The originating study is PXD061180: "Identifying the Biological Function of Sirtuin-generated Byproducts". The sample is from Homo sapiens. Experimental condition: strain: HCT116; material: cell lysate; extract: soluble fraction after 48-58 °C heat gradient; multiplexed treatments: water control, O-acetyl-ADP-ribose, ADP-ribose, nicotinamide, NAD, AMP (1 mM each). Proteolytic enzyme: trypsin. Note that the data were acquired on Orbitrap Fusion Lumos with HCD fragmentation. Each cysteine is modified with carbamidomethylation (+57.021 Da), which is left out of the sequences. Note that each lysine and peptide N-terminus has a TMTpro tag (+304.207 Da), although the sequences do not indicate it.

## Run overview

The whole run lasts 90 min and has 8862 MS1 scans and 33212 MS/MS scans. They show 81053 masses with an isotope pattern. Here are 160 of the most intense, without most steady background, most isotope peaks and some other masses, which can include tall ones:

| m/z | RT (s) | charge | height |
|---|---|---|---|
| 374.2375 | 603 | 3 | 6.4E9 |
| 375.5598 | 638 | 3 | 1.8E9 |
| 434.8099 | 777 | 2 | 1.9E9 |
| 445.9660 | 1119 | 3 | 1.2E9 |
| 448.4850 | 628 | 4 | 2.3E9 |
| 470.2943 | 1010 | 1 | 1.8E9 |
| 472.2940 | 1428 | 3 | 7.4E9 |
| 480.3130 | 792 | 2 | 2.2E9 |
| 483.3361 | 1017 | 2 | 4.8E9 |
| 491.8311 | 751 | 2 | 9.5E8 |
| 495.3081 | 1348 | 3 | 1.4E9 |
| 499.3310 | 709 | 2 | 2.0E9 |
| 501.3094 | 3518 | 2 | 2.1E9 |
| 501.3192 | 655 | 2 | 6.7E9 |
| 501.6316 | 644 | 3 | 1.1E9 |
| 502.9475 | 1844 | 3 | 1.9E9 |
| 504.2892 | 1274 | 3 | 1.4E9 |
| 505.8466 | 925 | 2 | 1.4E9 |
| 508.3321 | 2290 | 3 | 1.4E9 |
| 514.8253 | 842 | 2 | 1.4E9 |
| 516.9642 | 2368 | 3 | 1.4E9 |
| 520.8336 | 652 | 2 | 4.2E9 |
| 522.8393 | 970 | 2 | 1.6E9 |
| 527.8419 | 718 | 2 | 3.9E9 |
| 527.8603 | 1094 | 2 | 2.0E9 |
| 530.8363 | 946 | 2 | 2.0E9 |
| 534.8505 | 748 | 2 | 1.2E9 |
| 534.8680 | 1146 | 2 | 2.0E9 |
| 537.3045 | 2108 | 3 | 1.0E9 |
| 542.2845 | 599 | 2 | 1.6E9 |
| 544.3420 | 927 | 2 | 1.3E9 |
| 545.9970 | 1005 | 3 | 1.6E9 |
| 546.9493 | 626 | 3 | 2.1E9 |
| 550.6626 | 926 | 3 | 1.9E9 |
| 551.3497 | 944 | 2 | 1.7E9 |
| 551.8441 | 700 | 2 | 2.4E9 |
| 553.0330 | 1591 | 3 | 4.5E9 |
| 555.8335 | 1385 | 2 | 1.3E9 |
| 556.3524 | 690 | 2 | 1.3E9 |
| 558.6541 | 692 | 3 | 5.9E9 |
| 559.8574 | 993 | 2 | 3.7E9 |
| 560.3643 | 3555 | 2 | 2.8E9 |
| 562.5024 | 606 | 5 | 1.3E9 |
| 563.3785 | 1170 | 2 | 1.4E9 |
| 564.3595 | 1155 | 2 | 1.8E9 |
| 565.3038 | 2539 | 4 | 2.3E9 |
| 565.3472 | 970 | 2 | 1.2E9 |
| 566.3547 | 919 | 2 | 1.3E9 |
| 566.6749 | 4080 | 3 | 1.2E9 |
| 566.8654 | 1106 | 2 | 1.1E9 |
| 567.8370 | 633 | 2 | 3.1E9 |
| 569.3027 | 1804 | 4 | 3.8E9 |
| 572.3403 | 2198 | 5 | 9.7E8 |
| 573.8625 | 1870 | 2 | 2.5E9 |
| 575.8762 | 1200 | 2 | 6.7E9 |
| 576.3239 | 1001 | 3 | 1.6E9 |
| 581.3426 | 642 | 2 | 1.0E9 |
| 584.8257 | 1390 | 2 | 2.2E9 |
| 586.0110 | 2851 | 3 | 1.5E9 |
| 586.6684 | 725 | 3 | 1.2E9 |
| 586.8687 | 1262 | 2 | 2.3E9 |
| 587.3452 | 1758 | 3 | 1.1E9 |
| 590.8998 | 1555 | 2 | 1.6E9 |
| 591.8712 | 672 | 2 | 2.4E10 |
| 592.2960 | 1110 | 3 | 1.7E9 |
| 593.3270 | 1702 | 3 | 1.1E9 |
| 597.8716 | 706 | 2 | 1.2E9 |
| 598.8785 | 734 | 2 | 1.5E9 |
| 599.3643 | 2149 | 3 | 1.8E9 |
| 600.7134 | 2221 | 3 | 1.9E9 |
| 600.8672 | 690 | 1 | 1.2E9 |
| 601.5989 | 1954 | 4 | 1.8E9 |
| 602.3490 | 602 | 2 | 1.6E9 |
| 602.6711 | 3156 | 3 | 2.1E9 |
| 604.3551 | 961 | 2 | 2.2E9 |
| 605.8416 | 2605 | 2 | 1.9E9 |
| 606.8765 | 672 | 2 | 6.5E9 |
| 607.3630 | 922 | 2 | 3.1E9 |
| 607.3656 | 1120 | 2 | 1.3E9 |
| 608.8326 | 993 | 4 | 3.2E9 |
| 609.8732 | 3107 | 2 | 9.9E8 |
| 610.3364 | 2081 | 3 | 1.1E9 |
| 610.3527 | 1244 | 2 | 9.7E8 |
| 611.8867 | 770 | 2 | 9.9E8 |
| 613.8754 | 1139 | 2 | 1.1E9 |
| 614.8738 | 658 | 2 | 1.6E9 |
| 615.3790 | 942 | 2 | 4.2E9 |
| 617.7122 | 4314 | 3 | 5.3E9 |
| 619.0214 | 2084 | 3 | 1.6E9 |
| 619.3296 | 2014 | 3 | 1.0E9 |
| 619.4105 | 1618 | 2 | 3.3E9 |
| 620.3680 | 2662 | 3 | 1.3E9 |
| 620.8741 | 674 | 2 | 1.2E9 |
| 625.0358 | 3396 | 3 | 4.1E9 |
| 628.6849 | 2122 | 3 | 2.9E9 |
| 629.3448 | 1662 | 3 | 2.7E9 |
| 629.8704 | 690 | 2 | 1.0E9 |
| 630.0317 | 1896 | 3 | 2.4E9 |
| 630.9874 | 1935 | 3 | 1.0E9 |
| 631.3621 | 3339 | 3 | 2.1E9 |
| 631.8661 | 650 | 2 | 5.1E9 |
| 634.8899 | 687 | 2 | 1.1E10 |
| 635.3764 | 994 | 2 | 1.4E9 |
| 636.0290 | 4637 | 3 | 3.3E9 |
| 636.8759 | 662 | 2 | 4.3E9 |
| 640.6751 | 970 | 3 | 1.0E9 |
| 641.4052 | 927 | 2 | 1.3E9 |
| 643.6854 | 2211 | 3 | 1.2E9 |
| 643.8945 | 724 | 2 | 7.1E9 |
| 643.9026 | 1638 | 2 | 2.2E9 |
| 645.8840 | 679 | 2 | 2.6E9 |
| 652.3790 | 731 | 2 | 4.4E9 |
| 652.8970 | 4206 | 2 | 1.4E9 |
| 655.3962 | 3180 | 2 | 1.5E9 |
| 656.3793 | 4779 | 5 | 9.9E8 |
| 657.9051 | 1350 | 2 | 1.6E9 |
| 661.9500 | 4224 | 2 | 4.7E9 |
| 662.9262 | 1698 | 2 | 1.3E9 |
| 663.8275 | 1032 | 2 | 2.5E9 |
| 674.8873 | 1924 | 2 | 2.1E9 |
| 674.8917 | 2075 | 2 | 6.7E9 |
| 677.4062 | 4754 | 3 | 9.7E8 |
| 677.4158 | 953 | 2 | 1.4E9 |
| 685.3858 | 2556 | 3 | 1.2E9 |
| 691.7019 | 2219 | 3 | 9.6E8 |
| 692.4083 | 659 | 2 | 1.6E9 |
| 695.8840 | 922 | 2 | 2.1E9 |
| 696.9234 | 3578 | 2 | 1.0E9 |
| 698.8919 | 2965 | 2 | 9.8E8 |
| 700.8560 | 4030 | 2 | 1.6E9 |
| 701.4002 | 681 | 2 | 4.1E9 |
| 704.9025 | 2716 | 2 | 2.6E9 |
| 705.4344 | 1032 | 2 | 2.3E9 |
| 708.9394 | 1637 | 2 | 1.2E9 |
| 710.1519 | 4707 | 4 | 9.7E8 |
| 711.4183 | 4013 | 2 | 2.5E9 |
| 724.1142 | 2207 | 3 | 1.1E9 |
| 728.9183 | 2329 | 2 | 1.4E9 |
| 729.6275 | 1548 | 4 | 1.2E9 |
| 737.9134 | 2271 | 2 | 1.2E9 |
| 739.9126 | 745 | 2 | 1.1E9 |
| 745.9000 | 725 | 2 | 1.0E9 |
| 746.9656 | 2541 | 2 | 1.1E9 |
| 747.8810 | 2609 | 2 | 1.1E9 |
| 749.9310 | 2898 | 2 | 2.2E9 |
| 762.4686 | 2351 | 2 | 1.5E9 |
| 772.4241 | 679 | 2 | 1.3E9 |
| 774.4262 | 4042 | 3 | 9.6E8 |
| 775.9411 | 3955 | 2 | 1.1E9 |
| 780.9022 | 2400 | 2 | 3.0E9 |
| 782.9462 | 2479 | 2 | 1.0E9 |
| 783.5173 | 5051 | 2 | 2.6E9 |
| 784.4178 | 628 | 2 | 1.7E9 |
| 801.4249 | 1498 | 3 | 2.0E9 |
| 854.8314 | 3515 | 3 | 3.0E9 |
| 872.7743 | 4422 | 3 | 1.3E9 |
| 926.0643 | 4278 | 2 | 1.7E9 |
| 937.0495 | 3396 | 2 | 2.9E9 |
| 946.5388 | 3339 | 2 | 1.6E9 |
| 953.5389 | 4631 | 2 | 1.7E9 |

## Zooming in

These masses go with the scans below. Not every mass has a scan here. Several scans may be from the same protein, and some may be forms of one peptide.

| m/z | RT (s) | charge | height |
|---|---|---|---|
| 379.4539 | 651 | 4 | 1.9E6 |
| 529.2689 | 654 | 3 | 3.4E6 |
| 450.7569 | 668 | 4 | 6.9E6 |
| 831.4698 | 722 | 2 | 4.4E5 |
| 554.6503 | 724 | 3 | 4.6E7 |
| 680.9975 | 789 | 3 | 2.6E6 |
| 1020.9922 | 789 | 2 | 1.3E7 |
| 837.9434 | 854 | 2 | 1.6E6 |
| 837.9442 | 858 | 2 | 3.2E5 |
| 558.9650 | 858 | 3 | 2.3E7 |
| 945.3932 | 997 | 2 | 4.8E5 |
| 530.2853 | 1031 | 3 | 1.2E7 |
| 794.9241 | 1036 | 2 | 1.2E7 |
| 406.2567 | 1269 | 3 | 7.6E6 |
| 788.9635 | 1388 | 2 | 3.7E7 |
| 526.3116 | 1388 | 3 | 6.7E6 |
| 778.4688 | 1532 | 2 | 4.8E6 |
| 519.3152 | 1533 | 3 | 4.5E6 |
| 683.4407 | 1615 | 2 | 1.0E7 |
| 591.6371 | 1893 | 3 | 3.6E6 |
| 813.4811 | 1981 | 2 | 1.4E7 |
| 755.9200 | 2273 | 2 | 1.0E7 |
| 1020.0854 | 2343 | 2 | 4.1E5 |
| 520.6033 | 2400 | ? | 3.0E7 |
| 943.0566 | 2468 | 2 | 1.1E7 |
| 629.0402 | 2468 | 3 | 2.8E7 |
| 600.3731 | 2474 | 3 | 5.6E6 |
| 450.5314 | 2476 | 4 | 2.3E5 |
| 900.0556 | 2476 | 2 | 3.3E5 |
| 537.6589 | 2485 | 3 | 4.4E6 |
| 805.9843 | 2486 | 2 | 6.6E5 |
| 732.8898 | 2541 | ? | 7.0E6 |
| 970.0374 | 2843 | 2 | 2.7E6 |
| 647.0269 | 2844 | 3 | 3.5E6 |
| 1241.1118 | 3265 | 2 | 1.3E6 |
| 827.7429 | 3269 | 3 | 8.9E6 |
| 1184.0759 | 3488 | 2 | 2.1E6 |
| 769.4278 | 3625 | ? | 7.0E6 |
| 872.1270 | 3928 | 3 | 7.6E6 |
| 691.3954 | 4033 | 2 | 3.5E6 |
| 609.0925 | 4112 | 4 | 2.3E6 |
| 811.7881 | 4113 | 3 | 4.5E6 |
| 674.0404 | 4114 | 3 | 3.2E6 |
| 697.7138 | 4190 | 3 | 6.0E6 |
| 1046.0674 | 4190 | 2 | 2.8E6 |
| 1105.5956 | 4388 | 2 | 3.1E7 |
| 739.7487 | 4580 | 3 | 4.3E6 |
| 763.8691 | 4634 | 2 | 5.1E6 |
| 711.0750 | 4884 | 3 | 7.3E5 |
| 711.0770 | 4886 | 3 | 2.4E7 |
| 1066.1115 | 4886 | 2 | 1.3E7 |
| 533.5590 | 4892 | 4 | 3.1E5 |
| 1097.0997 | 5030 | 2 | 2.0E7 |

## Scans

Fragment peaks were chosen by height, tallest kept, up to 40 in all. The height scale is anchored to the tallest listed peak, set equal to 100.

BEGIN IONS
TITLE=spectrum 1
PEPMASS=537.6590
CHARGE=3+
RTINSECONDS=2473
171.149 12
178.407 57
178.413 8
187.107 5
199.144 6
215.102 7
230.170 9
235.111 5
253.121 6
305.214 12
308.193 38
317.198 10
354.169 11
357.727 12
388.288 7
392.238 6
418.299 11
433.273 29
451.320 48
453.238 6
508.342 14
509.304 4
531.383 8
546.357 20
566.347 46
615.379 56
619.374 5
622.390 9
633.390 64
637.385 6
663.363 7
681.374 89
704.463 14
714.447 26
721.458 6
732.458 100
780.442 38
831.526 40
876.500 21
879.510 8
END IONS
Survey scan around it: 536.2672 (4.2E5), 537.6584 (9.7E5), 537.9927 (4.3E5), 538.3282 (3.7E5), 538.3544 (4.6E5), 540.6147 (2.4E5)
Ranked matches:
1. QLSVVVDDK (0.99)
Protein: DNA (cytosine-5)-methyltransferase 1 (DNMT1, P26358)
Fragment matches: VV-CO internal 171.149, SV internal 187.107, VV internal 199.144, VD internal 215.102, whole tag 305.214, b1 433.273, y1 451.320, b2 546.357, y2 566.347, b3-H2O 615.379, b3 633.390, y3-H2O 663.363, y3 681.374, a4 704.463, b4-H2O 714.447, b4 732.458, y4 780.442, b5 831.526, y5 879.510

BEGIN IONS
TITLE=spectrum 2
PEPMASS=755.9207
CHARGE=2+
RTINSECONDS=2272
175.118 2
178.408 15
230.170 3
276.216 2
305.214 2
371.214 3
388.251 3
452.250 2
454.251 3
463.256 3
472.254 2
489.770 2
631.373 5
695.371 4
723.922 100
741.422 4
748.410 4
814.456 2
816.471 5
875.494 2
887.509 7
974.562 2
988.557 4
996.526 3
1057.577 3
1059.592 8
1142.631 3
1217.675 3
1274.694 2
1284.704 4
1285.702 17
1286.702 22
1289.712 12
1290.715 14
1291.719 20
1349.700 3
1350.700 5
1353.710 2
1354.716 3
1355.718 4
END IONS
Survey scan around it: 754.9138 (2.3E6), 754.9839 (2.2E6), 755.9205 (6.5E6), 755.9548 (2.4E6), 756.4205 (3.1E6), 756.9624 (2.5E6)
Ranked matches:
1. M(ox)ATAPFVQIGR (0.80)
2. another sequence or form (0.20)
Protein: Transmembrane protein 43 (TMEM43, Q9BTV4), if the peptide is right
Fragment matches: y1 175.118, whole tag 305.214, b1 452.250, b4-CH4SO 631.373, b4 695.371, precursor-CH4SO++ 723.922, y7 816.471, b6-CH4SO 875.494, y8 887.509, b7-CH4SO 974.562, y9 988.557, y10 1059.592

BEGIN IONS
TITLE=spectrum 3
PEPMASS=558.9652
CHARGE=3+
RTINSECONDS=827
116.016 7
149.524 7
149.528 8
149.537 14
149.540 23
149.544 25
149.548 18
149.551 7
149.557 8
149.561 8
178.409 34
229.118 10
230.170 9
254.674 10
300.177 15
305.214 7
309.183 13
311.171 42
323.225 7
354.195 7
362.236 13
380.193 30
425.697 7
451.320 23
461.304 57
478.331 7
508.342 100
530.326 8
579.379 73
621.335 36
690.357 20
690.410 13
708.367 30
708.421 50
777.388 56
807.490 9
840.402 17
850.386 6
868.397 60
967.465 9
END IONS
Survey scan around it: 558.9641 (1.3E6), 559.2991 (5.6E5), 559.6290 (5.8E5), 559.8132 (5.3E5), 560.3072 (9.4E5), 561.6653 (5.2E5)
Ranked matches:
1. GVCSCVEAGK (0.99)
Protein: DNA (cytosine-5)-methyltransferase 1 (DNMT1, P26358)
Fragment matches: VE internal 229.118, y2++ 254.674, whole tag 305.214, b1 362.236, y1 451.320, b2 461.304, y2 508.342, y3 579.379, b3 621.335, b4-H2O 690.357, y4-H2O 690.410, b4 708.367, y4 708.421, y5 807.490, a5 840.402, b5-H2O 850.386, b5 868.397, b6 967.465

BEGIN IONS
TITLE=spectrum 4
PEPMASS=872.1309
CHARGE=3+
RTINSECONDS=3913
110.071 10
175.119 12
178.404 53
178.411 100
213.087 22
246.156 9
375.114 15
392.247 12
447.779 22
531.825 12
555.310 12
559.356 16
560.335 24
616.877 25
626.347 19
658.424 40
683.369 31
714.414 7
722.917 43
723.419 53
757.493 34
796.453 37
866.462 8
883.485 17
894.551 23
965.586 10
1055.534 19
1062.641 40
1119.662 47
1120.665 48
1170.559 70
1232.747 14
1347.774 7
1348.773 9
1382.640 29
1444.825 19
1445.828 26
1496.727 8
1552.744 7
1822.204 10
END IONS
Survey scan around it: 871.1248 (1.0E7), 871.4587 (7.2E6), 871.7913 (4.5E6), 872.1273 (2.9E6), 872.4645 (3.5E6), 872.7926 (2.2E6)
Ranked matches:
1. SYAGLSGDDPDLGPAHVVTVIAR (0.99)
Protein: Transmembrane protein 43 (TMEM43, Q9BTV4)
Fragment matches: Imm-H 110.071, y1 175.119, DP internal 213.087, y2 246.156, SGDD internal 375.114, b1 392.247, y8++ 447.779, y10++ 531.825, b2 555.310, y5 559.356, y11++ 560.335, y12++ 616.877, b3 626.347, y6 658.424, b4 683.369, y14++ 722.917, y14++ iso1 723.419, y7 757.493, b5 796.453, y17++ 866.462, b6 883.485, y8 894.551, y9 965.586, b8 1055.534, y10 1062.641, y11 1119.662, y11 iso1 1120.665, b9 1170.559, y12 1232.747, y13 1347.774, y13 iso1 1348.773, b11 1382.640, y14 1444.825, y14 iso1 1445.828, b13 1552.744

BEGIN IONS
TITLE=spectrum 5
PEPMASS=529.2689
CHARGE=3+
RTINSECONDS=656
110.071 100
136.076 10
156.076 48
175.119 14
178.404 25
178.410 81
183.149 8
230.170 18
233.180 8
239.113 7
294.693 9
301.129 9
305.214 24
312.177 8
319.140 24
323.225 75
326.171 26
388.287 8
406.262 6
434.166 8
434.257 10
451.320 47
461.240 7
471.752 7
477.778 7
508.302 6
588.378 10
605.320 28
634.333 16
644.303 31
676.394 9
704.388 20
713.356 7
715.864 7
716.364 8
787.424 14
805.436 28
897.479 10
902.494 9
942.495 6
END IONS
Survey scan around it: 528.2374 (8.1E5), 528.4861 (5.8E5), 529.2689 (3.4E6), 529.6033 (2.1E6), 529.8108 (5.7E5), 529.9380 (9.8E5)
Ranked matches:
1. ENGVTHPIDYH (0.99)
Protein: Synaptic vesicle membrane protein VAT-1 homolog (VAT1, Q99536)
Fragment matches: Imm-H 110.071, Imm-Y 136.076, y1 156.076, TH internal 239.113, y2-H2O 301.129, whole tag 305.214, y2 319.140, PID internal 326.171, a1 406.262, y3 434.166, b1 434.257, b6++ 471.752, b3 605.320, b9++ 634.333, y5 644.303, a4 676.394, b4 704.388, b10++ 715.864, b10++ iso1 716.364, b5-H2O 787.424, b5 805.436, b6 942.495

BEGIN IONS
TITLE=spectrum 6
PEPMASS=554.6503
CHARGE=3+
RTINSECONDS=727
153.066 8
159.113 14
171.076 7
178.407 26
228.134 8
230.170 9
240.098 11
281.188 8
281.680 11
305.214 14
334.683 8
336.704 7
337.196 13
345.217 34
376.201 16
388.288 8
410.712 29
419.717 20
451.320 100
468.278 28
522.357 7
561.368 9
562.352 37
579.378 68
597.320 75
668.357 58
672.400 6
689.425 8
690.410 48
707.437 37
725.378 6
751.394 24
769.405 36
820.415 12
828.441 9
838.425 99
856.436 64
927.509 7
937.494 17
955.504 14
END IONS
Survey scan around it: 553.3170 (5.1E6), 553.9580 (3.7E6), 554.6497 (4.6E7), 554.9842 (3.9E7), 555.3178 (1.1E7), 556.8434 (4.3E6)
Ranked matches:
1. YEATSVQQK (0.99)
Protein: Torsin-1A-interacting protein 1 (TOR1AIP1, Q5JTV8)
Fragment matches: VQ internal 228.134, y2-NH3++ 281.680, whole tag 305.214, y1 451.320, b1 468.278, y2-H2O 561.368, y2-NH3 562.352, y2 579.378, b2 597.320, b3 668.357, y3-H2O 689.425, y3-NH3 690.410, y3 707.437, b4-H2O 751.394, b4 769.405, a5 828.441, b5-H2O 838.425, b5 856.436, a6 927.509, b6-H2O 937.494, b6 955.504

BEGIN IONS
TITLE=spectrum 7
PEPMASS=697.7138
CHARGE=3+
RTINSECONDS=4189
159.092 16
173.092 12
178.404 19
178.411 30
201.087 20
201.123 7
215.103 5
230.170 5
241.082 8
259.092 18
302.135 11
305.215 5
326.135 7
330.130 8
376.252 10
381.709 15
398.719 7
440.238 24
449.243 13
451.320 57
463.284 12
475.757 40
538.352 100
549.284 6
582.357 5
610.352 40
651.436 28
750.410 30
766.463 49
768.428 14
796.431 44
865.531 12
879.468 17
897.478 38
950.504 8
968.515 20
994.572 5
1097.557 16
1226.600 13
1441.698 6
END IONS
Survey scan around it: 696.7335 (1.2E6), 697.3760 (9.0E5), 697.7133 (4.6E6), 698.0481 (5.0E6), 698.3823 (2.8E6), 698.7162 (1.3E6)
Ranked matches:
1. ASFWTAEEVDLSK (0.99)
Protein: Ribonucleoside-diphosphate reductase subunit M2 (RRM2, P31350) (or a close relative)
Fragment matches: Imm-W 159.092, TA internal 173.092, AE internal 201.087, LS internal 201.123, VD internal 215.103, EE-H2O internal 241.082, EE internal 259.092, TAE internal 302.135, whole tag 305.215, AEE internal 330.130, b1 376.252, y1 451.320, b2 463.284, y2 538.352, a3 582.357, b3 610.352, y3 651.436, y4 766.463, b4 796.431, y5 865.531, b5-H2O 879.468, b5 897.478, b6-H2O 950.504, b6 968.515, y6 994.572, b7 1097.557, b8 1226.600

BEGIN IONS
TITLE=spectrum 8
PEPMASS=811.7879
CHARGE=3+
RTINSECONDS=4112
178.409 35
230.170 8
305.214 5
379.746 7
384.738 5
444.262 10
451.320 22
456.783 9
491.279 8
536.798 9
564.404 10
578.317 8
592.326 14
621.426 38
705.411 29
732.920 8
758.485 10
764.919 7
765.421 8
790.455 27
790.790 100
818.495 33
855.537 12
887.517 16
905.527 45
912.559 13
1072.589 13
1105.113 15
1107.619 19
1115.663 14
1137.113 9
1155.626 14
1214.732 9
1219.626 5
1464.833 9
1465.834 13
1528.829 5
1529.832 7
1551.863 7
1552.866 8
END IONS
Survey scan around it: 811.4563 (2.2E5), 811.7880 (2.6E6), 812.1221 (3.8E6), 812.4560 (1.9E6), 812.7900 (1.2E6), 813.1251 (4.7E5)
Ranked matches:
1. GETLLSPLVM(ox)CGPHGLK (0.99)
Protein: Tight junction protein 1 (TJP1, Q07157)
Fragment matches: whole tag 305.214, y4++ 379.746, y1 451.320, y6++ 456.783, b2 491.279, y7++ 536.798, y2 564.404, b3 592.326, y3 621.426, b4 705.411, y11-CH4SO++ 732.920, y4 758.485, y11++ 764.919, y11++ iso1 765.421, precursor-CH4SO+++ 790.455, b5 818.495, y5 855.537, b6-H2O 887.517, b6 905.527, y6 912.559, y7 1072.589, b8 1115.663, y8-CH4SO 1155.626, b9 1214.732, y8 1219.626, y11-CH4SO 1464.833, y11-CH4SO iso1 1465.834, y11 1528.829, y11 iso1 1529.832, y12-CH4SO 1551.863, y12-CH4SO iso1 1552.866

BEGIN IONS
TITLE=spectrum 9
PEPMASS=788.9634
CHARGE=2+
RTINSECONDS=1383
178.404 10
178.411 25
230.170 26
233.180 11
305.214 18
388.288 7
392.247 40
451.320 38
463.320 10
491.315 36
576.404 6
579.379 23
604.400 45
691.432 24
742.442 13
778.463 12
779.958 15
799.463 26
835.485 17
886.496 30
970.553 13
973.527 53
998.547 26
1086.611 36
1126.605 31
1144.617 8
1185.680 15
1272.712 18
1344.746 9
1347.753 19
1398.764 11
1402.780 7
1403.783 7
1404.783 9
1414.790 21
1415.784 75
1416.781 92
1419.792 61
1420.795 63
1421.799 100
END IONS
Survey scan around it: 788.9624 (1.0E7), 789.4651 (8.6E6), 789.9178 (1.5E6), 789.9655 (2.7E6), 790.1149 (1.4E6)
Ranked matches:
1. SVLSSGYQK (0.99)
Protein: Torsin-1A-interacting protein 1 (TOR1AIP1, Q5JTV8)
Fragment matches: whole tag 305.214, b1 392.247, y1 451.320, a2 463.320, b2 491.315, a3 576.404, y2 579.379, b3 604.400, b4 691.432, y3 742.442, b5 778.463, precursor-H2O++ 779.958, y4 799.463, b6 835.485, y5 886.496, a7 970.553, y6 973.527, b7 998.547, y7 1086.611, b8 1126.605, y8 1185.680

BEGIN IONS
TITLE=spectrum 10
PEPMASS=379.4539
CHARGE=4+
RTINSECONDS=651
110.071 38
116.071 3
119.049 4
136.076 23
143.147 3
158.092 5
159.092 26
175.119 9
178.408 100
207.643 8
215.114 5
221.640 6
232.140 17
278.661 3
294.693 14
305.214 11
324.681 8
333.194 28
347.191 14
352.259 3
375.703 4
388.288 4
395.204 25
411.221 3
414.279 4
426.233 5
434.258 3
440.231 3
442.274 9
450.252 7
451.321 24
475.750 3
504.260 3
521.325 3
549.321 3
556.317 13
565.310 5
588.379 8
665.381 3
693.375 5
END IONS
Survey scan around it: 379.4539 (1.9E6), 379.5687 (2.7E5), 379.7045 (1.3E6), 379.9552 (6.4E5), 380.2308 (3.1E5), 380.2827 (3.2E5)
Ranked matches:
1. HNHWAGLYGR (0.99)
Protein: DNA (cytosine-5)-methyltransferase 1 (DNMT1, P26358)
Fragment matches: Imm-H 110.071, Imm-Y 136.076, y1-NH3 158.092, Imm-W 159.092, y1 175.119, y2-NH3 215.114, b1++ 221.640, y2 232.140, b2++ 278.661, whole tag 305.214, b3++ 347.191, y3 395.204, a1 414.279, b4++ 440.231, b1 442.274, b5++ 475.750, b6++ 504.260, b2 556.317, y5 565.310, a3 665.381, b3 693.375

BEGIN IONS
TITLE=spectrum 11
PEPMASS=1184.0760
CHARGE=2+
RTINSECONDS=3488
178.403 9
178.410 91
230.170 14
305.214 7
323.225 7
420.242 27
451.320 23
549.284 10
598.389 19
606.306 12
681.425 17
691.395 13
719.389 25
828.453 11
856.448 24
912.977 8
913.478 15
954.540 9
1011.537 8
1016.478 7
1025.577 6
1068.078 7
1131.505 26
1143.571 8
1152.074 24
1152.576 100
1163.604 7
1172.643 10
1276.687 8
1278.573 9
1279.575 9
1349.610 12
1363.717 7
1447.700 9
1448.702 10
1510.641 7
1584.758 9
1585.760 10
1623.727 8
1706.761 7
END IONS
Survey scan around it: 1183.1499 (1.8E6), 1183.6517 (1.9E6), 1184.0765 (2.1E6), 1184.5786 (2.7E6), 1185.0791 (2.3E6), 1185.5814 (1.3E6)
Ranked matches:
1. DEGLHCDFACLM(ox)FK (0.99)
Protein: Ribonucleoside-diphosphate reductase subunit M2 (RRM2, P31350)
Fragment matches: whole tag 305.214, b1 420.242, y1 451.320, b2 549.284, y2 598.389, b3 606.306, y3-CH4SO 681.425, a4 691.395, b4 719.389, a5 828.453, b5 856.448, y5-CH4SO 954.540, b6 1016.478, y6-CH4SO 1025.577, b7 1131.505, precursor-CH4SO++ 1152.074, y7-CH4SO 1172.643, b8 1278.573, b8 iso1 1279.575, b9 1349.610, y9-CH4SO 1447.700, y9-CH4SO iso1 1448.702, y10-CH4SO 1584.758, y10-CH4SO iso1 1585.760

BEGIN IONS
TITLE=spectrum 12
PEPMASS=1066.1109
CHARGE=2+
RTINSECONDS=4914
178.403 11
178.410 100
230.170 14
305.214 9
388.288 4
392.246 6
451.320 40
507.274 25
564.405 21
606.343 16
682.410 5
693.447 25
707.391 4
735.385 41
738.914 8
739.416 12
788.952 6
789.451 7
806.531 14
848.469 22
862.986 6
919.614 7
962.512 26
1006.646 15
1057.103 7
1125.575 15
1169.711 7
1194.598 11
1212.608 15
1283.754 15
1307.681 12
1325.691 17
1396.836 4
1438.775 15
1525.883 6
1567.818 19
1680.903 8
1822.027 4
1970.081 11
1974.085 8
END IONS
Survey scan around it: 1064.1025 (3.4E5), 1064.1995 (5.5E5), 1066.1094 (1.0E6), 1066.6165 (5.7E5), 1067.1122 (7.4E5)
Ranked matches:
1. SDVEINYSLIEIK (0.99)
Protein: BOS complex subunit NOMO2 (NOMO2, Q5JPE7) (or a close relative)
Fragment matches: whole tag 305.214, b1 392.246, y1 451.320, b2 507.274, y2 564.405, b3 606.343, y3 693.447, a4 707.391, b4 735.385, y4 806.531, b5 848.469, y5 919.614, b6 962.512, y6 1006.646, precursor-H2O++ 1057.103, b7 1125.575, y7 1169.711, b8-H2O 1194.598, b8 1212.608, y8 1283.754, b9-H2O 1307.681, b9 1325.691, y9 1396.836, b10 1438.775, y10 1525.883, b11 1567.818, b12 1680.903

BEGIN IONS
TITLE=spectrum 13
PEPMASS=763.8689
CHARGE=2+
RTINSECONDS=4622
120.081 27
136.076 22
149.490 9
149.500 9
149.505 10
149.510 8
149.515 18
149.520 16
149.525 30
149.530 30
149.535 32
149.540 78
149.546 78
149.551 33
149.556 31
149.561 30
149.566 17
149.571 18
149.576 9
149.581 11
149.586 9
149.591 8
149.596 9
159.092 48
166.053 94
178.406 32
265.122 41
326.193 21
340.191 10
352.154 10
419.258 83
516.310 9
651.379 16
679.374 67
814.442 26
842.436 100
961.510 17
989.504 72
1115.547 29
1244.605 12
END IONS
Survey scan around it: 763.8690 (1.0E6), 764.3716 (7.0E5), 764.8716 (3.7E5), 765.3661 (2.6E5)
Ranked matches:
1. NPYYFWSVM(ox) (0.99)
Protein: N-alpha-acetyltransferase 25, NatB auxiliary subunit (NAA25, Q14CX7)
Fragment matches: Imm-F 120.081, Imm-Y 136.076, Imm-W 159.092, y1 166.053, y2 265.122, y3 352.154, b1 419.258, b2 516.310, a3 651.379, b3 679.374, a4 814.442, b4 842.436, a5 961.510, b5 989.504, b7-H2O 1244.605

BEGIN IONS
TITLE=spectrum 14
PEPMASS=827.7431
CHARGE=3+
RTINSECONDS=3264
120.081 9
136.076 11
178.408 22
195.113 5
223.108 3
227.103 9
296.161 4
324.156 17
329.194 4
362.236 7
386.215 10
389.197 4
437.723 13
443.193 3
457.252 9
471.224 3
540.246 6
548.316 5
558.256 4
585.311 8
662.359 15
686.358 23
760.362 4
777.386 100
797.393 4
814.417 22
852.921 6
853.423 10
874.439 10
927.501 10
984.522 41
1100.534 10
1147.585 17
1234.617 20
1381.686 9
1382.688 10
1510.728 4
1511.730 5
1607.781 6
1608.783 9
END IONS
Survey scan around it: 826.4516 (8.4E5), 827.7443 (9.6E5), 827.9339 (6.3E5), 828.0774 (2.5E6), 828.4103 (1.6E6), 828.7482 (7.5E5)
Ranked matches:
1. GWNDPPQ(deam)FSYGLQTQAGGPR (0.99)
Protein: Steroid receptor RNA activator 1 (SRA1, Q9HD15)
Fragment matches: Imm-F 120.081, Imm-Y 136.076, PP internal 195.113, PQ(deam) internal 227.103, PPQ(deam) internal 324.156, y3 329.194, b1 362.236, y4 386.215, y5 457.252, PPQ(deam)F internal 471.224, b2 548.316, PPQ(deam)FS internal 558.256, y6 585.311, b3 662.359, y7 686.358, b4-NH3 760.362, b4 777.386, y8-NH3 797.393, y8 814.417, y16++ 852.921, y16++ iso1 853.423, b5 874.439, y9 927.501, y10 984.522, b7 1100.534, y11 1147.585, y12 1234.617, y13 1381.686, y13 iso1 1382.688, y14 1510.728, y14 iso1 1511.730, y15 1607.781, y15 iso1 1608.783

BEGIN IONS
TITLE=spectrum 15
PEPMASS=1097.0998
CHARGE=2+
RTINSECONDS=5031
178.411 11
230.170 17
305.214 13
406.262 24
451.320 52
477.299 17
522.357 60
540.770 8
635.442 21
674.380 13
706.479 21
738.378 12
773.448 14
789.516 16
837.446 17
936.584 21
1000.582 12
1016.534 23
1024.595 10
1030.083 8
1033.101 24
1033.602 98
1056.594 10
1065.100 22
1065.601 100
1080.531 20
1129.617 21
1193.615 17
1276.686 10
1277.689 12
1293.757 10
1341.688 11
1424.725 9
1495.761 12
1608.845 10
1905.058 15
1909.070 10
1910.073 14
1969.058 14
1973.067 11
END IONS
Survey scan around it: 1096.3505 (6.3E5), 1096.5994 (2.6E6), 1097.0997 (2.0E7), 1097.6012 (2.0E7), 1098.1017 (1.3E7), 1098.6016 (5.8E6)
Ranked matches:
1. TAM(ox)NVNEIFM(ox)AIAK (0.95)
2. TSMNVNEIFM(ox)AIAK (0.05)
The fragments do not clearly separate these candidates.
Protein: Ras-related protein Rab-5C (RAB5C, P51148)
Fragment matches, taking the likeliest candidate: whole tag 305.214, b1 406.262, y1 451.320, b2 477.299, y2 522.357, y3 635.442, b4-CH4SO 674.380, y4 706.479, b4 738.378, b5-CH4SO 773.448, y5-CH4SO 789.516, b5 837.446, y6-CH4SO 936.584, y6 1000.582, b7-CH4SO 1016.534, precursor-CH4SO++ 1065.100, b7 1080.531, b8-CH4SO 1129.617, b8 1193.615, b9-CH4SO 1276.686, b9-CH4SO iso1 1277.689

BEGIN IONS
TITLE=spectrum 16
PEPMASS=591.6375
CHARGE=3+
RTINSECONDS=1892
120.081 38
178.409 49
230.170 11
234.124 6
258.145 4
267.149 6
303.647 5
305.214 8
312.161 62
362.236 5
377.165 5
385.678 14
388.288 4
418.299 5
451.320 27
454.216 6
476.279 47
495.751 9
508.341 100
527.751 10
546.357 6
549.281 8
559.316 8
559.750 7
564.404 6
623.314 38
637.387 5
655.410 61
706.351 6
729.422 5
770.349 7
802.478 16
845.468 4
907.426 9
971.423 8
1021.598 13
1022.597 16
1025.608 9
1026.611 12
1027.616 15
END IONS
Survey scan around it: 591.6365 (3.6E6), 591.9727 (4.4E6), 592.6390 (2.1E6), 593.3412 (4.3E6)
Ranked matches:
1. GNM(ox)M(ox)SNFFGK (0.99)
Protein: DNA polymerase delta subunit 3 (POLD3, Q15054)
Fragment matches: Imm-F 120.081, whole tag 305.214, b1 362.236, y1 451.320, b2 476.279, y2 508.341, b3-CH4SO 559.316, b3 623.314, y3 655.410, b4-CH4SO 706.351, b4 770.349, y4 802.478, b6-CH4SO 907.426, b6 971.423

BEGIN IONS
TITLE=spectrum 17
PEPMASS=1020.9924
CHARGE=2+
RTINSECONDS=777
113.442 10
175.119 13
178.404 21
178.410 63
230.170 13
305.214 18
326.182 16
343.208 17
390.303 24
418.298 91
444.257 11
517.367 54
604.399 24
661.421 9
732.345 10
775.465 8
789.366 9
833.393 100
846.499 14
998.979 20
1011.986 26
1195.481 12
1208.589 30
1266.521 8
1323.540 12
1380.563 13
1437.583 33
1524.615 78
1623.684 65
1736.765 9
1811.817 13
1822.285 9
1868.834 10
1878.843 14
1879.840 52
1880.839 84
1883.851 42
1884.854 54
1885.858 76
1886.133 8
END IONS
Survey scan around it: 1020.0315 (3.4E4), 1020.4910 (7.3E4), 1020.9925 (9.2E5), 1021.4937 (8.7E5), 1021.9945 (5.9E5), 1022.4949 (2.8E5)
Ranked matches:
1. LVSGGGACSDTGACTPAR (0.99)
Protein: Protein Hook homolog 1 (HOOK1, Q9UJC3)
Fragment matches: y1 175.119, whole tag 305.214, y3-NH3 326.182, y3 343.208, a1 390.303, b1 418.298, y4 444.257, b2 517.367, b3 604.399, b4 661.421, y7 732.345, b6 775.465, y8 833.393, b7 846.499, precursor-H2O++ 1011.986, y11 1195.481, b10 1208.589, y12 1266.521, y13 1323.540, y14 1380.563, y15 1437.583, y16 1524.615, y17 1623.684

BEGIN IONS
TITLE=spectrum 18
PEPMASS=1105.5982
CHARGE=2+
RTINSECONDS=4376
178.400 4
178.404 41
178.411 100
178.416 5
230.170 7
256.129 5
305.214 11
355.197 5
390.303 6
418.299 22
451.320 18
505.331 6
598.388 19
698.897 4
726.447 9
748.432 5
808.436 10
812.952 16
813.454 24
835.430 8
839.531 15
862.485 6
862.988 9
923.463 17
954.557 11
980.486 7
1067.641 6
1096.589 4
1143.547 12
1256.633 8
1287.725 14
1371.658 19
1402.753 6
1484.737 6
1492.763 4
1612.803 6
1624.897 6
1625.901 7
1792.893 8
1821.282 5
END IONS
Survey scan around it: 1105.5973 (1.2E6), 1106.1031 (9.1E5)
Ranked matches:
1. LSSTDDGYIDLQFK (0.99)
Protein: Transmembrane protein 230 (TMEM230, Q96A57)
Fragment matches: whole tag 305.214, a1 390.303, b1 418.299, y1 451.320, b2 505.331, y2 598.388, y3 726.447, b5 808.436, y4 839.531, b6 923.463, y5 954.557, b7 980.486, y6 1067.641, precursor-H2O++ 1096.589, b8 1143.547, b9 1256.633, y8 1287.725, b10 1371.658, y9 1402.753, b11 1484.737, b12 1612.803, y13 1792.893

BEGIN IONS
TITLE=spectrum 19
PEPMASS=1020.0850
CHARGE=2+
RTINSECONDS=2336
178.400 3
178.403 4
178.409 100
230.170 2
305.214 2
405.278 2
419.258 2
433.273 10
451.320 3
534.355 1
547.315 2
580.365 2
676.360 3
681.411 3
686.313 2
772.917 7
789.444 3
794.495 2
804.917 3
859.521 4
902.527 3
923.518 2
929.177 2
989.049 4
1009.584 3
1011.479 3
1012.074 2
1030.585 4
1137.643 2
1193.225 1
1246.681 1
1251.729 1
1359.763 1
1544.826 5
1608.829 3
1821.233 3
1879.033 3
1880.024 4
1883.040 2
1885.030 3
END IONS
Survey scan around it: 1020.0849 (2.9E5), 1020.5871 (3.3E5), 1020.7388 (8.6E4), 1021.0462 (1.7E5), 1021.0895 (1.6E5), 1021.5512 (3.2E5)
Ranked matches:
1. NQELLQSQLTEK (0.99)
Protein: General vesicular transport factor p115 (USO1, O60763)
Fragment matches: whole tag 305.214, b1 419.258, y1 451.320, b2 547.315, y2 580.365, b3 676.360, y3 681.411, b4 789.444, y4 794.495, b5 902.527, y6 1009.584, b6 1030.585, y7 1137.643

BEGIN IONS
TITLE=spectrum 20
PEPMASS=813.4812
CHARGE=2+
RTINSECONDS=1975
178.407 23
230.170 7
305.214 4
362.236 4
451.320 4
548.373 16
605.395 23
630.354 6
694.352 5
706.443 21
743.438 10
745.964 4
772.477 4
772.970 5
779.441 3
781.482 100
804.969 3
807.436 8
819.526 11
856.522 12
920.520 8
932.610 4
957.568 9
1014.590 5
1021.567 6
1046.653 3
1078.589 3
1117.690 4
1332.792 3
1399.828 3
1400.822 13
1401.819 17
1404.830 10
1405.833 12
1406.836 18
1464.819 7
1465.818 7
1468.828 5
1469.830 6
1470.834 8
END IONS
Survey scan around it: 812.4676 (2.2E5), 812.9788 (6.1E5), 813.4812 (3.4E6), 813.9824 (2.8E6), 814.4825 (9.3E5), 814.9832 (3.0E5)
Ranked matches:
1. GM(ox)ANLLTGPK (0.99)
Protein: Synaptic vesicle membrane protein VAT-1 homolog (VAT1, Q99536)
Fragment matches: whole tag 305.214, b1 362.236, y1 451.320, y2 548.373, y3 605.395, b4-CH4SO 630.354, b4 694.352, y4 706.443, b5-CH4SO 743.438, a5 779.441, precursor-CH4SO++ 781.482, precursor-NH3++ 804.969, b5 807.436, y5 819.526, b6-CH4SO 856.522, b6 920.520, y6 932.610, b7-CH4SO 957.568, b8-CH4SO 1014.590, b7 1021.567, y7 1046.653, b8 1078.589, y8 1117.690

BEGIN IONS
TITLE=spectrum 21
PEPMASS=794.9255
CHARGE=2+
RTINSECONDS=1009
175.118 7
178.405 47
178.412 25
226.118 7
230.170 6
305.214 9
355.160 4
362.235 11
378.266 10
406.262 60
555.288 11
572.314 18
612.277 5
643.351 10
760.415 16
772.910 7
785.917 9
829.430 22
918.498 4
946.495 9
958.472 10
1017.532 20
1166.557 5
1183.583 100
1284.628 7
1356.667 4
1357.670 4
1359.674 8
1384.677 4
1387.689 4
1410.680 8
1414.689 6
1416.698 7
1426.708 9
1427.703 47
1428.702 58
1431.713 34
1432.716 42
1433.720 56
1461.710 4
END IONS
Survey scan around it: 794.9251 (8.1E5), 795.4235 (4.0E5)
Ranked matches:
1. TPQEWAPQTAR (0.99)
Protein: Torsin-1A-interacting protein 1 (TOR1AIP1, Q5JTV8)
Fragment matches: y1 175.118, PQ internal 226.118, whole tag 305.214, PQE internal 355.160, a1 378.266, b1 406.262, y5-NH3 555.288, y5 572.314, PQEWA internal 612.277, y6 643.351, b4 760.415, precursor-H2O++ 785.917, y7 829.430, a5 918.498, b5 946.495, y8 958.472, b6 1017.532, y10-NH3 1166.557, y10 1183.583

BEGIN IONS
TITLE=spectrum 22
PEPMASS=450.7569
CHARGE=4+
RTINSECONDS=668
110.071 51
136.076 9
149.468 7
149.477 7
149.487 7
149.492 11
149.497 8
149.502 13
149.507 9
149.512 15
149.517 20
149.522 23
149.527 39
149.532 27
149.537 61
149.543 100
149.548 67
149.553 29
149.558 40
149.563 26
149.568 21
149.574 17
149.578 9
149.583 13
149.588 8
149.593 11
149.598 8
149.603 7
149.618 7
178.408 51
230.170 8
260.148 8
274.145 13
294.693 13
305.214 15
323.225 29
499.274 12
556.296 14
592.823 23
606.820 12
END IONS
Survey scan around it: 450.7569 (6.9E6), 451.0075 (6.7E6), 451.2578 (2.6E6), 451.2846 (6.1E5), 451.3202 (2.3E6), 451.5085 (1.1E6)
Ranked matches:
1. FYRPENTHK (0.90)
Protein: DNA (cytosine-5)-methyltransferase 1 (DNMT1, P26358)
Fragment matches: Imm-H 110.071, Imm-Y 136.076, y2++ 294.693, whole tag 305.214, b5++ 499.274, b6++ 556.296, b7++ 606.820

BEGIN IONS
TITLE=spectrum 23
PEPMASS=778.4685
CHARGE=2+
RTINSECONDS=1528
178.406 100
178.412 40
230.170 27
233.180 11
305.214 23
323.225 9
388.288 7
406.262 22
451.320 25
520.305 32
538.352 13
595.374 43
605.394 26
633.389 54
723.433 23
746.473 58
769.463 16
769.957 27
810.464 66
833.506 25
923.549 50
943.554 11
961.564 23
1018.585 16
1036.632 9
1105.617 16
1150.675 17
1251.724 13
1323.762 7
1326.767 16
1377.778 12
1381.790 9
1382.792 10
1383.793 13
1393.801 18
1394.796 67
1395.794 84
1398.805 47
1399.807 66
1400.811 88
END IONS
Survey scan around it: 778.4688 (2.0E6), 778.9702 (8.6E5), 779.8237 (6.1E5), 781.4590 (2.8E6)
Ranked matches:
1. TNILSQGSK (0.99)
Protein: General vesicular transport factor p115 (USO1, O60763)
Fragment matches: whole tag 305.214, b1 406.262, y1 451.320, b2 520.305, y2 538.352, y3 595.374, a3 605.394, b3 633.389, y4 723.433, b4 746.473, precursor-H2O++ 769.463, precursor-NH3++ 769.957, y5 810.464, b5 833.506, y6 923.549, b6-H2O 943.554, b6 961.564, b7 1018.585, y7 1036.632, b8 1105.617, y8 1150.675

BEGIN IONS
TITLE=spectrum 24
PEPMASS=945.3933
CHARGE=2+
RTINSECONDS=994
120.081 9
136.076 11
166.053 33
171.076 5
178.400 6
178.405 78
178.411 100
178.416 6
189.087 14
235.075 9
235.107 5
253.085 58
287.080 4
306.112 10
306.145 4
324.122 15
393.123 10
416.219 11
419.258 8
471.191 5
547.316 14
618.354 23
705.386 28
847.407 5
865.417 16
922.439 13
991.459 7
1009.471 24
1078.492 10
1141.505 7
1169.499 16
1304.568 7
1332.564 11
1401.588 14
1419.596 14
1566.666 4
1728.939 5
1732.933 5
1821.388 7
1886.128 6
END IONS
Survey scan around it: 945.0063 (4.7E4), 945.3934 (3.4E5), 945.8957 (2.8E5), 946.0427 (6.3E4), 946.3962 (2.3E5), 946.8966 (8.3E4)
Ranked matches:
1. NQASCGSCYSFASM(ox) (0.99)
Protein: Dipeptidyl peptidase 1 (CTSC, P53634)
Fragment matches: Imm-F 120.081, Imm-Y 136.076, y1 166.053, y2-CH4SO 189.087, y2-H2O 235.075, SF internal 235.107, y2 253.085, y3-H2O 306.112, SFA internal 306.145, y3 324.122, b1 419.258, y4 471.191, b2 547.316, b3 618.354, b4 705.386, b5-H2O 847.407, b5 865.417, b6 922.439, b7-H2O 991.459, b7 1009.471, a8 1141.505, b8 1169.499, a9 1304.568, b9 1332.564, b10-H2O 1401.588, b10 1419.596, b11 1566.666

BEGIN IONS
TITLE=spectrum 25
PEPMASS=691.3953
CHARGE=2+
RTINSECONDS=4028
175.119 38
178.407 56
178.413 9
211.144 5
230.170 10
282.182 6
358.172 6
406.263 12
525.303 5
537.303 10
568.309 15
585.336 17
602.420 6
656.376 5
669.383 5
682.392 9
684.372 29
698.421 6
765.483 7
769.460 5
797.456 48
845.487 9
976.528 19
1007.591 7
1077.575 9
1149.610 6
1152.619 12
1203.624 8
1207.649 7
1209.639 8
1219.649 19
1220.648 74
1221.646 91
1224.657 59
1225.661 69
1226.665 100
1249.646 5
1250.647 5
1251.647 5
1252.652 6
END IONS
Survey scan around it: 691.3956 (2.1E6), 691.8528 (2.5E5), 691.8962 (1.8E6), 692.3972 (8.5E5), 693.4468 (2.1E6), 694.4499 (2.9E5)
Ranked matches:
1. TMFLPLAER (0.99)
Protein: N-alpha-acetyltransferase 25, NatB auxiliary subunit (NAA25, Q14CX7)
Fragment matches: y1 175.119, PLA internal 282.182, y3-NH3 358.172, b1 406.263, b2 537.303, y5-NH3 568.309, y5 585.336, a3 656.376, precursor-H2O++ 682.392, b3 684.372, y6 698.421, a4 769.460, b4 797.456, y7 845.487, y8 976.528, b6 1007.591

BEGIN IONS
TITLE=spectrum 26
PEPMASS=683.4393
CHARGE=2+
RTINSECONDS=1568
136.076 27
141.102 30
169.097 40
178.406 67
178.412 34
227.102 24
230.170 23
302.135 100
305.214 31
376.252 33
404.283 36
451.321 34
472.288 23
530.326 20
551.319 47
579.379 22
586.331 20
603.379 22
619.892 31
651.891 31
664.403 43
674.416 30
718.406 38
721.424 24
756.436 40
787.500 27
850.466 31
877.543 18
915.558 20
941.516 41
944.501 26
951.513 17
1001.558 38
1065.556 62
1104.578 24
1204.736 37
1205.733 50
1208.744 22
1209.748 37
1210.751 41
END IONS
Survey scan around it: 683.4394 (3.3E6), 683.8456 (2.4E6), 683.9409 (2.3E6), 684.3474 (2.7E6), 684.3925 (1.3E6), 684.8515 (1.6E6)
Ranked matches:
1. AINAIQK (0.99)
Protein: Dipeptidyl peptidase 1 (CTSC, P53634)
Fragment matches: whole tag 305.214, b1 376.252, y1 451.321, y2 579.379, b3 603.379, b4 674.416, b5 787.500, y5 877.543, b6 915.558

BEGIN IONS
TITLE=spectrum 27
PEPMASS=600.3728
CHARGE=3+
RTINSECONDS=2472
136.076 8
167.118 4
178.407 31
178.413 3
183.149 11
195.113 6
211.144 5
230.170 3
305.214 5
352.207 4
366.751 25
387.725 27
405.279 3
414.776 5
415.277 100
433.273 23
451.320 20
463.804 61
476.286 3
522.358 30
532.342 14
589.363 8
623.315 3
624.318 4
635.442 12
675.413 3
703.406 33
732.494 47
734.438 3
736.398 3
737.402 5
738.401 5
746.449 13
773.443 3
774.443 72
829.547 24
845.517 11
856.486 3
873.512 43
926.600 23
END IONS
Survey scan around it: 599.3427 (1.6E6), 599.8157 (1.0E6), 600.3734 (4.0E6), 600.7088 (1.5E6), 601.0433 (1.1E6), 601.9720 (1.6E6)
Ranked matches:
1. QVGNAVPPPLAK (0.99)
Protein: DNA (cytosine-5)-methyltransferase 1 (DNMT1, P26358)
Fragment matches: PP-CO internal 167.118, PL-CO internal 183.149, PP internal 195.113, PL internal 211.144, whole tag 305.214, y4++ 366.751, a1 405.279, y5++ 415.277, b1 433.273, y1 451.320, y6++ 463.804, PPPLA internal 476.286, y2 522.358, b2 532.342, b3 589.363, y3 635.442, y11-NH3++ 675.413, b4 703.406, y4 732.494, a5 746.449, b5 774.443, y5 829.547, a6 845.517, b6-NH3 856.486, b6 873.512, y6 926.600

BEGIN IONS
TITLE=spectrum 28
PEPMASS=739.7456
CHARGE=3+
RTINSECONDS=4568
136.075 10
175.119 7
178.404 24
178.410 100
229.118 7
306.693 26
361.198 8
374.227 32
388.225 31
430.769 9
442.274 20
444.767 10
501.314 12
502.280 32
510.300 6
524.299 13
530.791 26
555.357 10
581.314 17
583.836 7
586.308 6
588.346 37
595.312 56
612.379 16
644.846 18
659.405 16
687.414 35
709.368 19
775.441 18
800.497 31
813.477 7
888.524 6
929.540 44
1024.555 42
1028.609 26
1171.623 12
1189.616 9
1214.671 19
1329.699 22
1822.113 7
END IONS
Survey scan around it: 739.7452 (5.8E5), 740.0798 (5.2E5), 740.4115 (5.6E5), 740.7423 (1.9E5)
Ranked matches:
1. HLGYLDGEVELVSGVVAR (0.99)
Protein: Synaptic vesicle membrane protein VAT-1 homolog (VAT1, Q99536)
Fragment matches: Imm-Y 136.075, y1 175.119, LD internal 229.118, b3++ 306.693, b4++ 388.225, b1 442.274, b5++ 444.767, y5 501.314, b6++ 502.280, b7++ 530.791, b2 555.357, b8-H2O++ 586.308, y6 588.346, b8++ 595.312, b3 612.379, b9++ 644.846, y7 687.414, b10++ 709.368, b4 775.441, y8 800.497, b5 888.524, y9 929.540, y10 1028.609, b8 1189.616, y12 1214.671, y13 1329.699

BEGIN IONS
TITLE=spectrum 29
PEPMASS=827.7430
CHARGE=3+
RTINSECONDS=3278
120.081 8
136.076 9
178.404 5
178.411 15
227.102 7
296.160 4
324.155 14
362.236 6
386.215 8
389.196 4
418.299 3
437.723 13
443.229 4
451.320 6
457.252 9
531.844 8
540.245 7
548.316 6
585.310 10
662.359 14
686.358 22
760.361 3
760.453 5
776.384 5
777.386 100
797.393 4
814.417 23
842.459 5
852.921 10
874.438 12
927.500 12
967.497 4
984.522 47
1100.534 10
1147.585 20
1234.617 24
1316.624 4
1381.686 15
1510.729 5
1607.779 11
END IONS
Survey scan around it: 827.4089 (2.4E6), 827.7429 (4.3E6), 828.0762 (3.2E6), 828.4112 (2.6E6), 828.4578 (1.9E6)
Same precursor as scan 14 and at about the same time. Recurring here: that scan's y9, y10, y11, y12, y13, y14, y15 and y16++.
Ranked matches:
1. GWNDPPQ(deam)FSYGLQTQAGGPR (0.99)
Protein: Steroid receptor RNA activator 1 (SRA1, Q9HD15)
Fragment matches: Imm-F 120.081, Imm-Y 136.076, PQ(deam) internal 227.102, PPQ(deam) internal 324.155, b1 362.236, y4 386.215, y5 457.252, b2 548.316, y6 585.310, b3 662.359, y7 686.358, b4-NH3 760.361, b4 777.386, y8-NH3 797.393, y8 814.417, y16++ 852.921, b5 874.438, y9 927.500, y10-NH3 967.497, y10 984.522, b7 1100.534, y11 1147.585, y12 1234.617, b9-H2O 1316.624, y13 1381.686, y14 1510.729, y15 1607.779

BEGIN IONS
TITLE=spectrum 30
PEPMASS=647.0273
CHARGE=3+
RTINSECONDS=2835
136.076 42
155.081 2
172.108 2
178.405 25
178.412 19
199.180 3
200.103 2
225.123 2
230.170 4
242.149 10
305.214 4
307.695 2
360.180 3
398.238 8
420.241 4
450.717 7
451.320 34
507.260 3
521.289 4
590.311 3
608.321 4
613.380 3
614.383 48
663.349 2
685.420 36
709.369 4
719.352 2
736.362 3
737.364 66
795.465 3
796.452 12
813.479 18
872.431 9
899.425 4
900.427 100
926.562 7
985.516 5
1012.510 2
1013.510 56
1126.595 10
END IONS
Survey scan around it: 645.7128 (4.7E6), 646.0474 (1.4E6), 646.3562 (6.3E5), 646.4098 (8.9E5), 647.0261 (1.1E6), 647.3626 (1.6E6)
Ranked matches:
1. DTSEYIIQAYK (0.99)
Protein: N-alpha-acetyltransferase 25, NatB auxiliary subunit (NAA25, Q14CX7)
Fragment matches: Imm-Y 136.076, QA-CO internal 172.108, QA internal 200.103, IQ internal 242.149, whole tag 305.214, y2++ 307.695, b1 420.241, y1 451.320, b2 521.289, b3-H2O 590.311, b3 608.321, y2 614.383, y3 685.420, a4 709.369, b4-H2O 719.352, b4 737.364, y4-H2O 795.465, y4-NH3 796.452, y4 813.479, a5 872.431, b5 900.427, y5 926.562, a6 985.516, b6 1013.510, b7 1126.595

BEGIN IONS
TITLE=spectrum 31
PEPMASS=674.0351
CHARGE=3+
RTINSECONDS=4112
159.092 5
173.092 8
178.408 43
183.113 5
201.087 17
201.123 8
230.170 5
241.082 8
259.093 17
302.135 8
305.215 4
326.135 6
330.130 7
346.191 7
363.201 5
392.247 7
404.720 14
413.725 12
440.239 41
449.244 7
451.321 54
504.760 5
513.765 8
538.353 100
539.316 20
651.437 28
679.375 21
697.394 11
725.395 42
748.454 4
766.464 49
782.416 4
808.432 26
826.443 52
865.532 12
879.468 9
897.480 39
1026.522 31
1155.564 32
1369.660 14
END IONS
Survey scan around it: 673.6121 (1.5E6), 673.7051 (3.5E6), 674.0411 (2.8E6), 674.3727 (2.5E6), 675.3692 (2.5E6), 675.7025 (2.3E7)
Relative to scan 7, the neutral mass is about 71.04 Da lighter. Recurring here: scan 7's y1, y2, y3, y4 and y5. Moved by the same mass: that scan's b2 to 392.247 (b1 here), b3 to 539.316 (b2 here), b4 to 725.395 (b3 here), b5 to 826.443 (b4 here), b6 to 897.480 (b5 here).
Ranked matches:
1. SFWTAEEVDLSK (0.99)
Protein: Ribonucleoside-diphosphate reductase subunit M2 (RRM2, P31350) (or a close relative)
Fragment matches: Imm-W 159.092, TA internal 173.092, LS-H2O internal 183.113, AE internal 201.087, LS internal 201.123, EE-H2O internal 241.082, EE internal 259.093, TAE internal 302.135, whole tag 305.215, AEE internal 330.130, b1 392.247, y1 451.321, y2 538.353, b2 539.316, y3 651.437, a3 697.394, b3 725.395, y4-H2O 748.454, y4 766.464, b4-H2O 808.432, b4 826.443, y5 865.532, b5-H2O 879.468, b5 897.480, b6 1026.522, b7 1155.564, b9 1369.660

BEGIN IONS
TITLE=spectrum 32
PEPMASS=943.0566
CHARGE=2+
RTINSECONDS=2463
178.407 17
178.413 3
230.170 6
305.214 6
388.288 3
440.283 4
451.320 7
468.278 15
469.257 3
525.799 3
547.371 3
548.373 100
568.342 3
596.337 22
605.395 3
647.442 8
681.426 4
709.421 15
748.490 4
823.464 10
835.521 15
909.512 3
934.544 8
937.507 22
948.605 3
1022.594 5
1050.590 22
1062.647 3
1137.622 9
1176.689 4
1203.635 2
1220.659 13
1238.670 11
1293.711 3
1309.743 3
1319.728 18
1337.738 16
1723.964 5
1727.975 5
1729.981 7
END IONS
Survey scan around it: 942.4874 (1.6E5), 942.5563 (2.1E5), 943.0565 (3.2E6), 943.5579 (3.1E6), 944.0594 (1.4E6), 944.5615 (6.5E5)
Ranked matches:
1. YQINNISTVPK (0.99)
Protein: Tight junction protein 1 (TJP1, Q07157)
Fragment matches: whole tag 305.214, a1 440.283, y1 451.320, b1 468.278, y2 548.373, a2 568.342, b2 596.337, y3 647.442, a3 681.426, b3 709.421, y4 748.490, b4 823.464, y5 835.521, a5 909.512, precursor-NH3++ 934.544, b5 937.507, y6 948.605, a6 1022.594, b6 1050.590, y7 1062.647, b7 1137.622, y8 1176.689, b8-H2O 1220.659, b8 1238.670, a9 1309.743, b9-H2O 1319.728, b9 1337.738

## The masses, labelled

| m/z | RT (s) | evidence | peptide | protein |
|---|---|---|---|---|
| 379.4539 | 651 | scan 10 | HNHWAGLYGR | DNMT1 |
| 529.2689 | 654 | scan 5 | ENGVTHPIDYH | VAT1 |
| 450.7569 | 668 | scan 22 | FYRPENTHK | DNMT1 |
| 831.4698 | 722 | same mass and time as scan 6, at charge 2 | YEATSVQQK | TOR1AIP1 |
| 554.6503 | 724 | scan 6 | YEATSVQQK | TOR1AIP1 |
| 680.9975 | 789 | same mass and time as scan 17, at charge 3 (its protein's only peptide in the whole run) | LVSGGGACSDTGACTPAR | HOOK1 (rests on one peptide) |
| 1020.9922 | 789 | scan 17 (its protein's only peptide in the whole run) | LVSGGGACSDTGACTPAR | HOOK1 (rests on one peptide) |
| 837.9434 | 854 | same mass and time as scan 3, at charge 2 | GVCSCVEAGK | DNMT1 |
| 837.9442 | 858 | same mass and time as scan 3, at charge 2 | GVCSCVEAGK | DNMT1 |
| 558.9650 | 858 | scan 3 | GVCSCVEAGK | DNMT1 |
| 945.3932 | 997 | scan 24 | NQASCGSCYSFASM(ox) | CTSC |
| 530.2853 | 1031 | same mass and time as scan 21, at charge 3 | TPQEWAPQTAR | TOR1AIP1 |
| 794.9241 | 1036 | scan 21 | TPQEWAPQTAR | TOR1AIP1 |
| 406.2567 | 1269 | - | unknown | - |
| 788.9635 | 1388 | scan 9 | SVLSSGYQK | TOR1AIP1 |
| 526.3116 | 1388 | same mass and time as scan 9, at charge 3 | SVLSSGYQK | TOR1AIP1 |
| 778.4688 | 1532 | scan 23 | TNILSQGSK | USO1 |
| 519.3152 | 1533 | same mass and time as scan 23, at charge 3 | TNILSQGSK | USO1 |
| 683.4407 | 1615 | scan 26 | AINAIQK | CTSC |
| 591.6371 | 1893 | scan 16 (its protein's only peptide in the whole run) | GNM(ox)M(ox)SNFFGK | POLD3 (rests on one peptide) |
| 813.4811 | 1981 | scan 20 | GM(ox)ANLLTGPK | VAT1 |
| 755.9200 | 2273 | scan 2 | M(ox)ATAPFVQIGR (uncertain) | TMEM43, if the peptide is right |
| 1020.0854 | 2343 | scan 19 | NQELLQSQLTEK | USO1 |
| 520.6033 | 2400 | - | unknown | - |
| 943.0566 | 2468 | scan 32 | YQINNISTVPK | TJP1 |
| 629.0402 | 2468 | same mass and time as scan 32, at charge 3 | YQINNISTVPK | TJP1 |
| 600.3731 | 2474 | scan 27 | QVGNAVPPPLAK | DNMT1 |
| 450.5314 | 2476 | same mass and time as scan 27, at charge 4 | QVGNAVPPPLAK | DNMT1 |
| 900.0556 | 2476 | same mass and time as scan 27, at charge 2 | QVGNAVPPPLAK | DNMT1 |
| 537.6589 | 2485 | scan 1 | QLSVVVDDK | DNMT1 |
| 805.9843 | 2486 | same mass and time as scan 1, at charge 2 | QLSVVVDDK | DNMT1 |
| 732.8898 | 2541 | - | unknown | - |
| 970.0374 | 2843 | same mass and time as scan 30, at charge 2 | DTSEYIIQAYK | NAA25 |
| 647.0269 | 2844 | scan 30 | DTSEYIIQAYK | NAA25 |
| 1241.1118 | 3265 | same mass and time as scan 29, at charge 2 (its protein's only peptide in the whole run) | GWNDPPQ(deam)FSYGLQTQAGGPR | SRA1 (rests on one peptide) |
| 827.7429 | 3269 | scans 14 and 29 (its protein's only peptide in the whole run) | GWNDPPQ(deam)FSYGLQTQAGGPR | SRA1 (rests on one peptide) |
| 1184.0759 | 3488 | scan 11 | DEGLHCDFACLM(ox)FK | RRM2 |
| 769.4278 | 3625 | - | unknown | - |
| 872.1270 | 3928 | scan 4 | SYAGLSGDDPDLGPAHVVTVIAR | TMEM43 |
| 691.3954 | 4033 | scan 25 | TMFLPLAER | NAA25 |
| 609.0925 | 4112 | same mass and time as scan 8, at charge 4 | GETLLSPLVM(ox)CGPHGLK | TJP1 |
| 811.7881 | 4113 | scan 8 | GETLLSPLVM(ox)CGPHGLK | TJP1 |
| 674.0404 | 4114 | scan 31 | SFWTAEEVDLSK | RRM2 (or a close relative) |
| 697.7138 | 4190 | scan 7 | ASFWTAEEVDLSK | RRM2 (or a close relative) |
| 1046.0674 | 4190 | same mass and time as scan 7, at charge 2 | ASFWTAEEVDLSK | RRM2 (or a close relative) |
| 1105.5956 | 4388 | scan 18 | LSSTDDGYIDLQFK | TMEM230 |
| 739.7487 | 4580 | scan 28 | HLGYLDGEVELVSGVVAR | VAT1 |
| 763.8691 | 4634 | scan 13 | NPYYFWSVM(ox) | NAA25 |
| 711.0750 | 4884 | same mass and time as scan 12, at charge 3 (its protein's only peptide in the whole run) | SDVEINYSLIEIK | NOMO2 (or a close relative) (rests on one peptide) |
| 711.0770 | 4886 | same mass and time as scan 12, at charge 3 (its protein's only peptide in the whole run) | SDVEINYSLIEIK | NOMO2 (or a close relative) (rests on one peptide) |
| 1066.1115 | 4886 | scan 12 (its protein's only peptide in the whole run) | SDVEINYSLIEIK | NOMO2 (or a close relative) (rests on one peptide) |
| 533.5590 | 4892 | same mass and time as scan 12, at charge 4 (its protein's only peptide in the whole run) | SDVEINYSLIEIK | NOMO2 (or a close relative) (rests on one peptide) |
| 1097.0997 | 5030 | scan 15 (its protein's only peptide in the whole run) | TAM(ox)NVNEIFM(ox)AIAK | RAB5C (rests on one peptide) |

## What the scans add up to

- Scans 1, 3, 10, 22 and 27: 5 peptides of DNA (cytosine-5)-methyltransferase 1 (DNMT1, P26358). These scans cover residues 1021-1029, 1340-1348, 1474-1483, 1507-1516 and 1575-1586 of its 1616 residues.
- Scans 5, 20 and 28: 3 peptides of Synaptic vesicle membrane protein VAT-1 homolog (VAT1, Q99536). These scans cover residues 231-241, 286-295 and 327-344 of its 393 residues.
- Scans 6, 9 and 21: 3 peptides of Torsin-1A-interacting protein 1 (TOR1AIP1, Q5JTV8). These scans cover residues 203-211 and 277-296 of its 583 residues.
- Scans 7, 11 and 31: 3 peptides of Ribonucleoside-diphosphate reductase subunit M2 (RRM2, P31350). These scans cover residues 99-111 and 265-278 of its 389 residues. 2 of the peptides could also come from a close relative.
- Scans 8 and 32: 2 peptides of Tight junction protein 1 (TJP1, Q07157). These scans cover residues 1602-1612 and 1690-1706 of its 1748 residues.
- Scans 13, 25 and 30: 3 peptides of N-alpha-acetyltransferase 25, NatB auxiliary subunit (NAA25, Q14CX7). These scans cover residues 146-154, 171-179 and 576-586 of its 972 residues.
- Scans 19 and 23: 2 peptides of General vesicular transport factor p115 (USO1, O60763). These scans cover residues 479-487 and 745-756 of its 962 residues.
- Scans 24 and 26: 2 peptides of Dipeptidyl peptidase 1 (CTSC, P53634). These scans cover residues 177-183 and 251-264 of its 463 residues.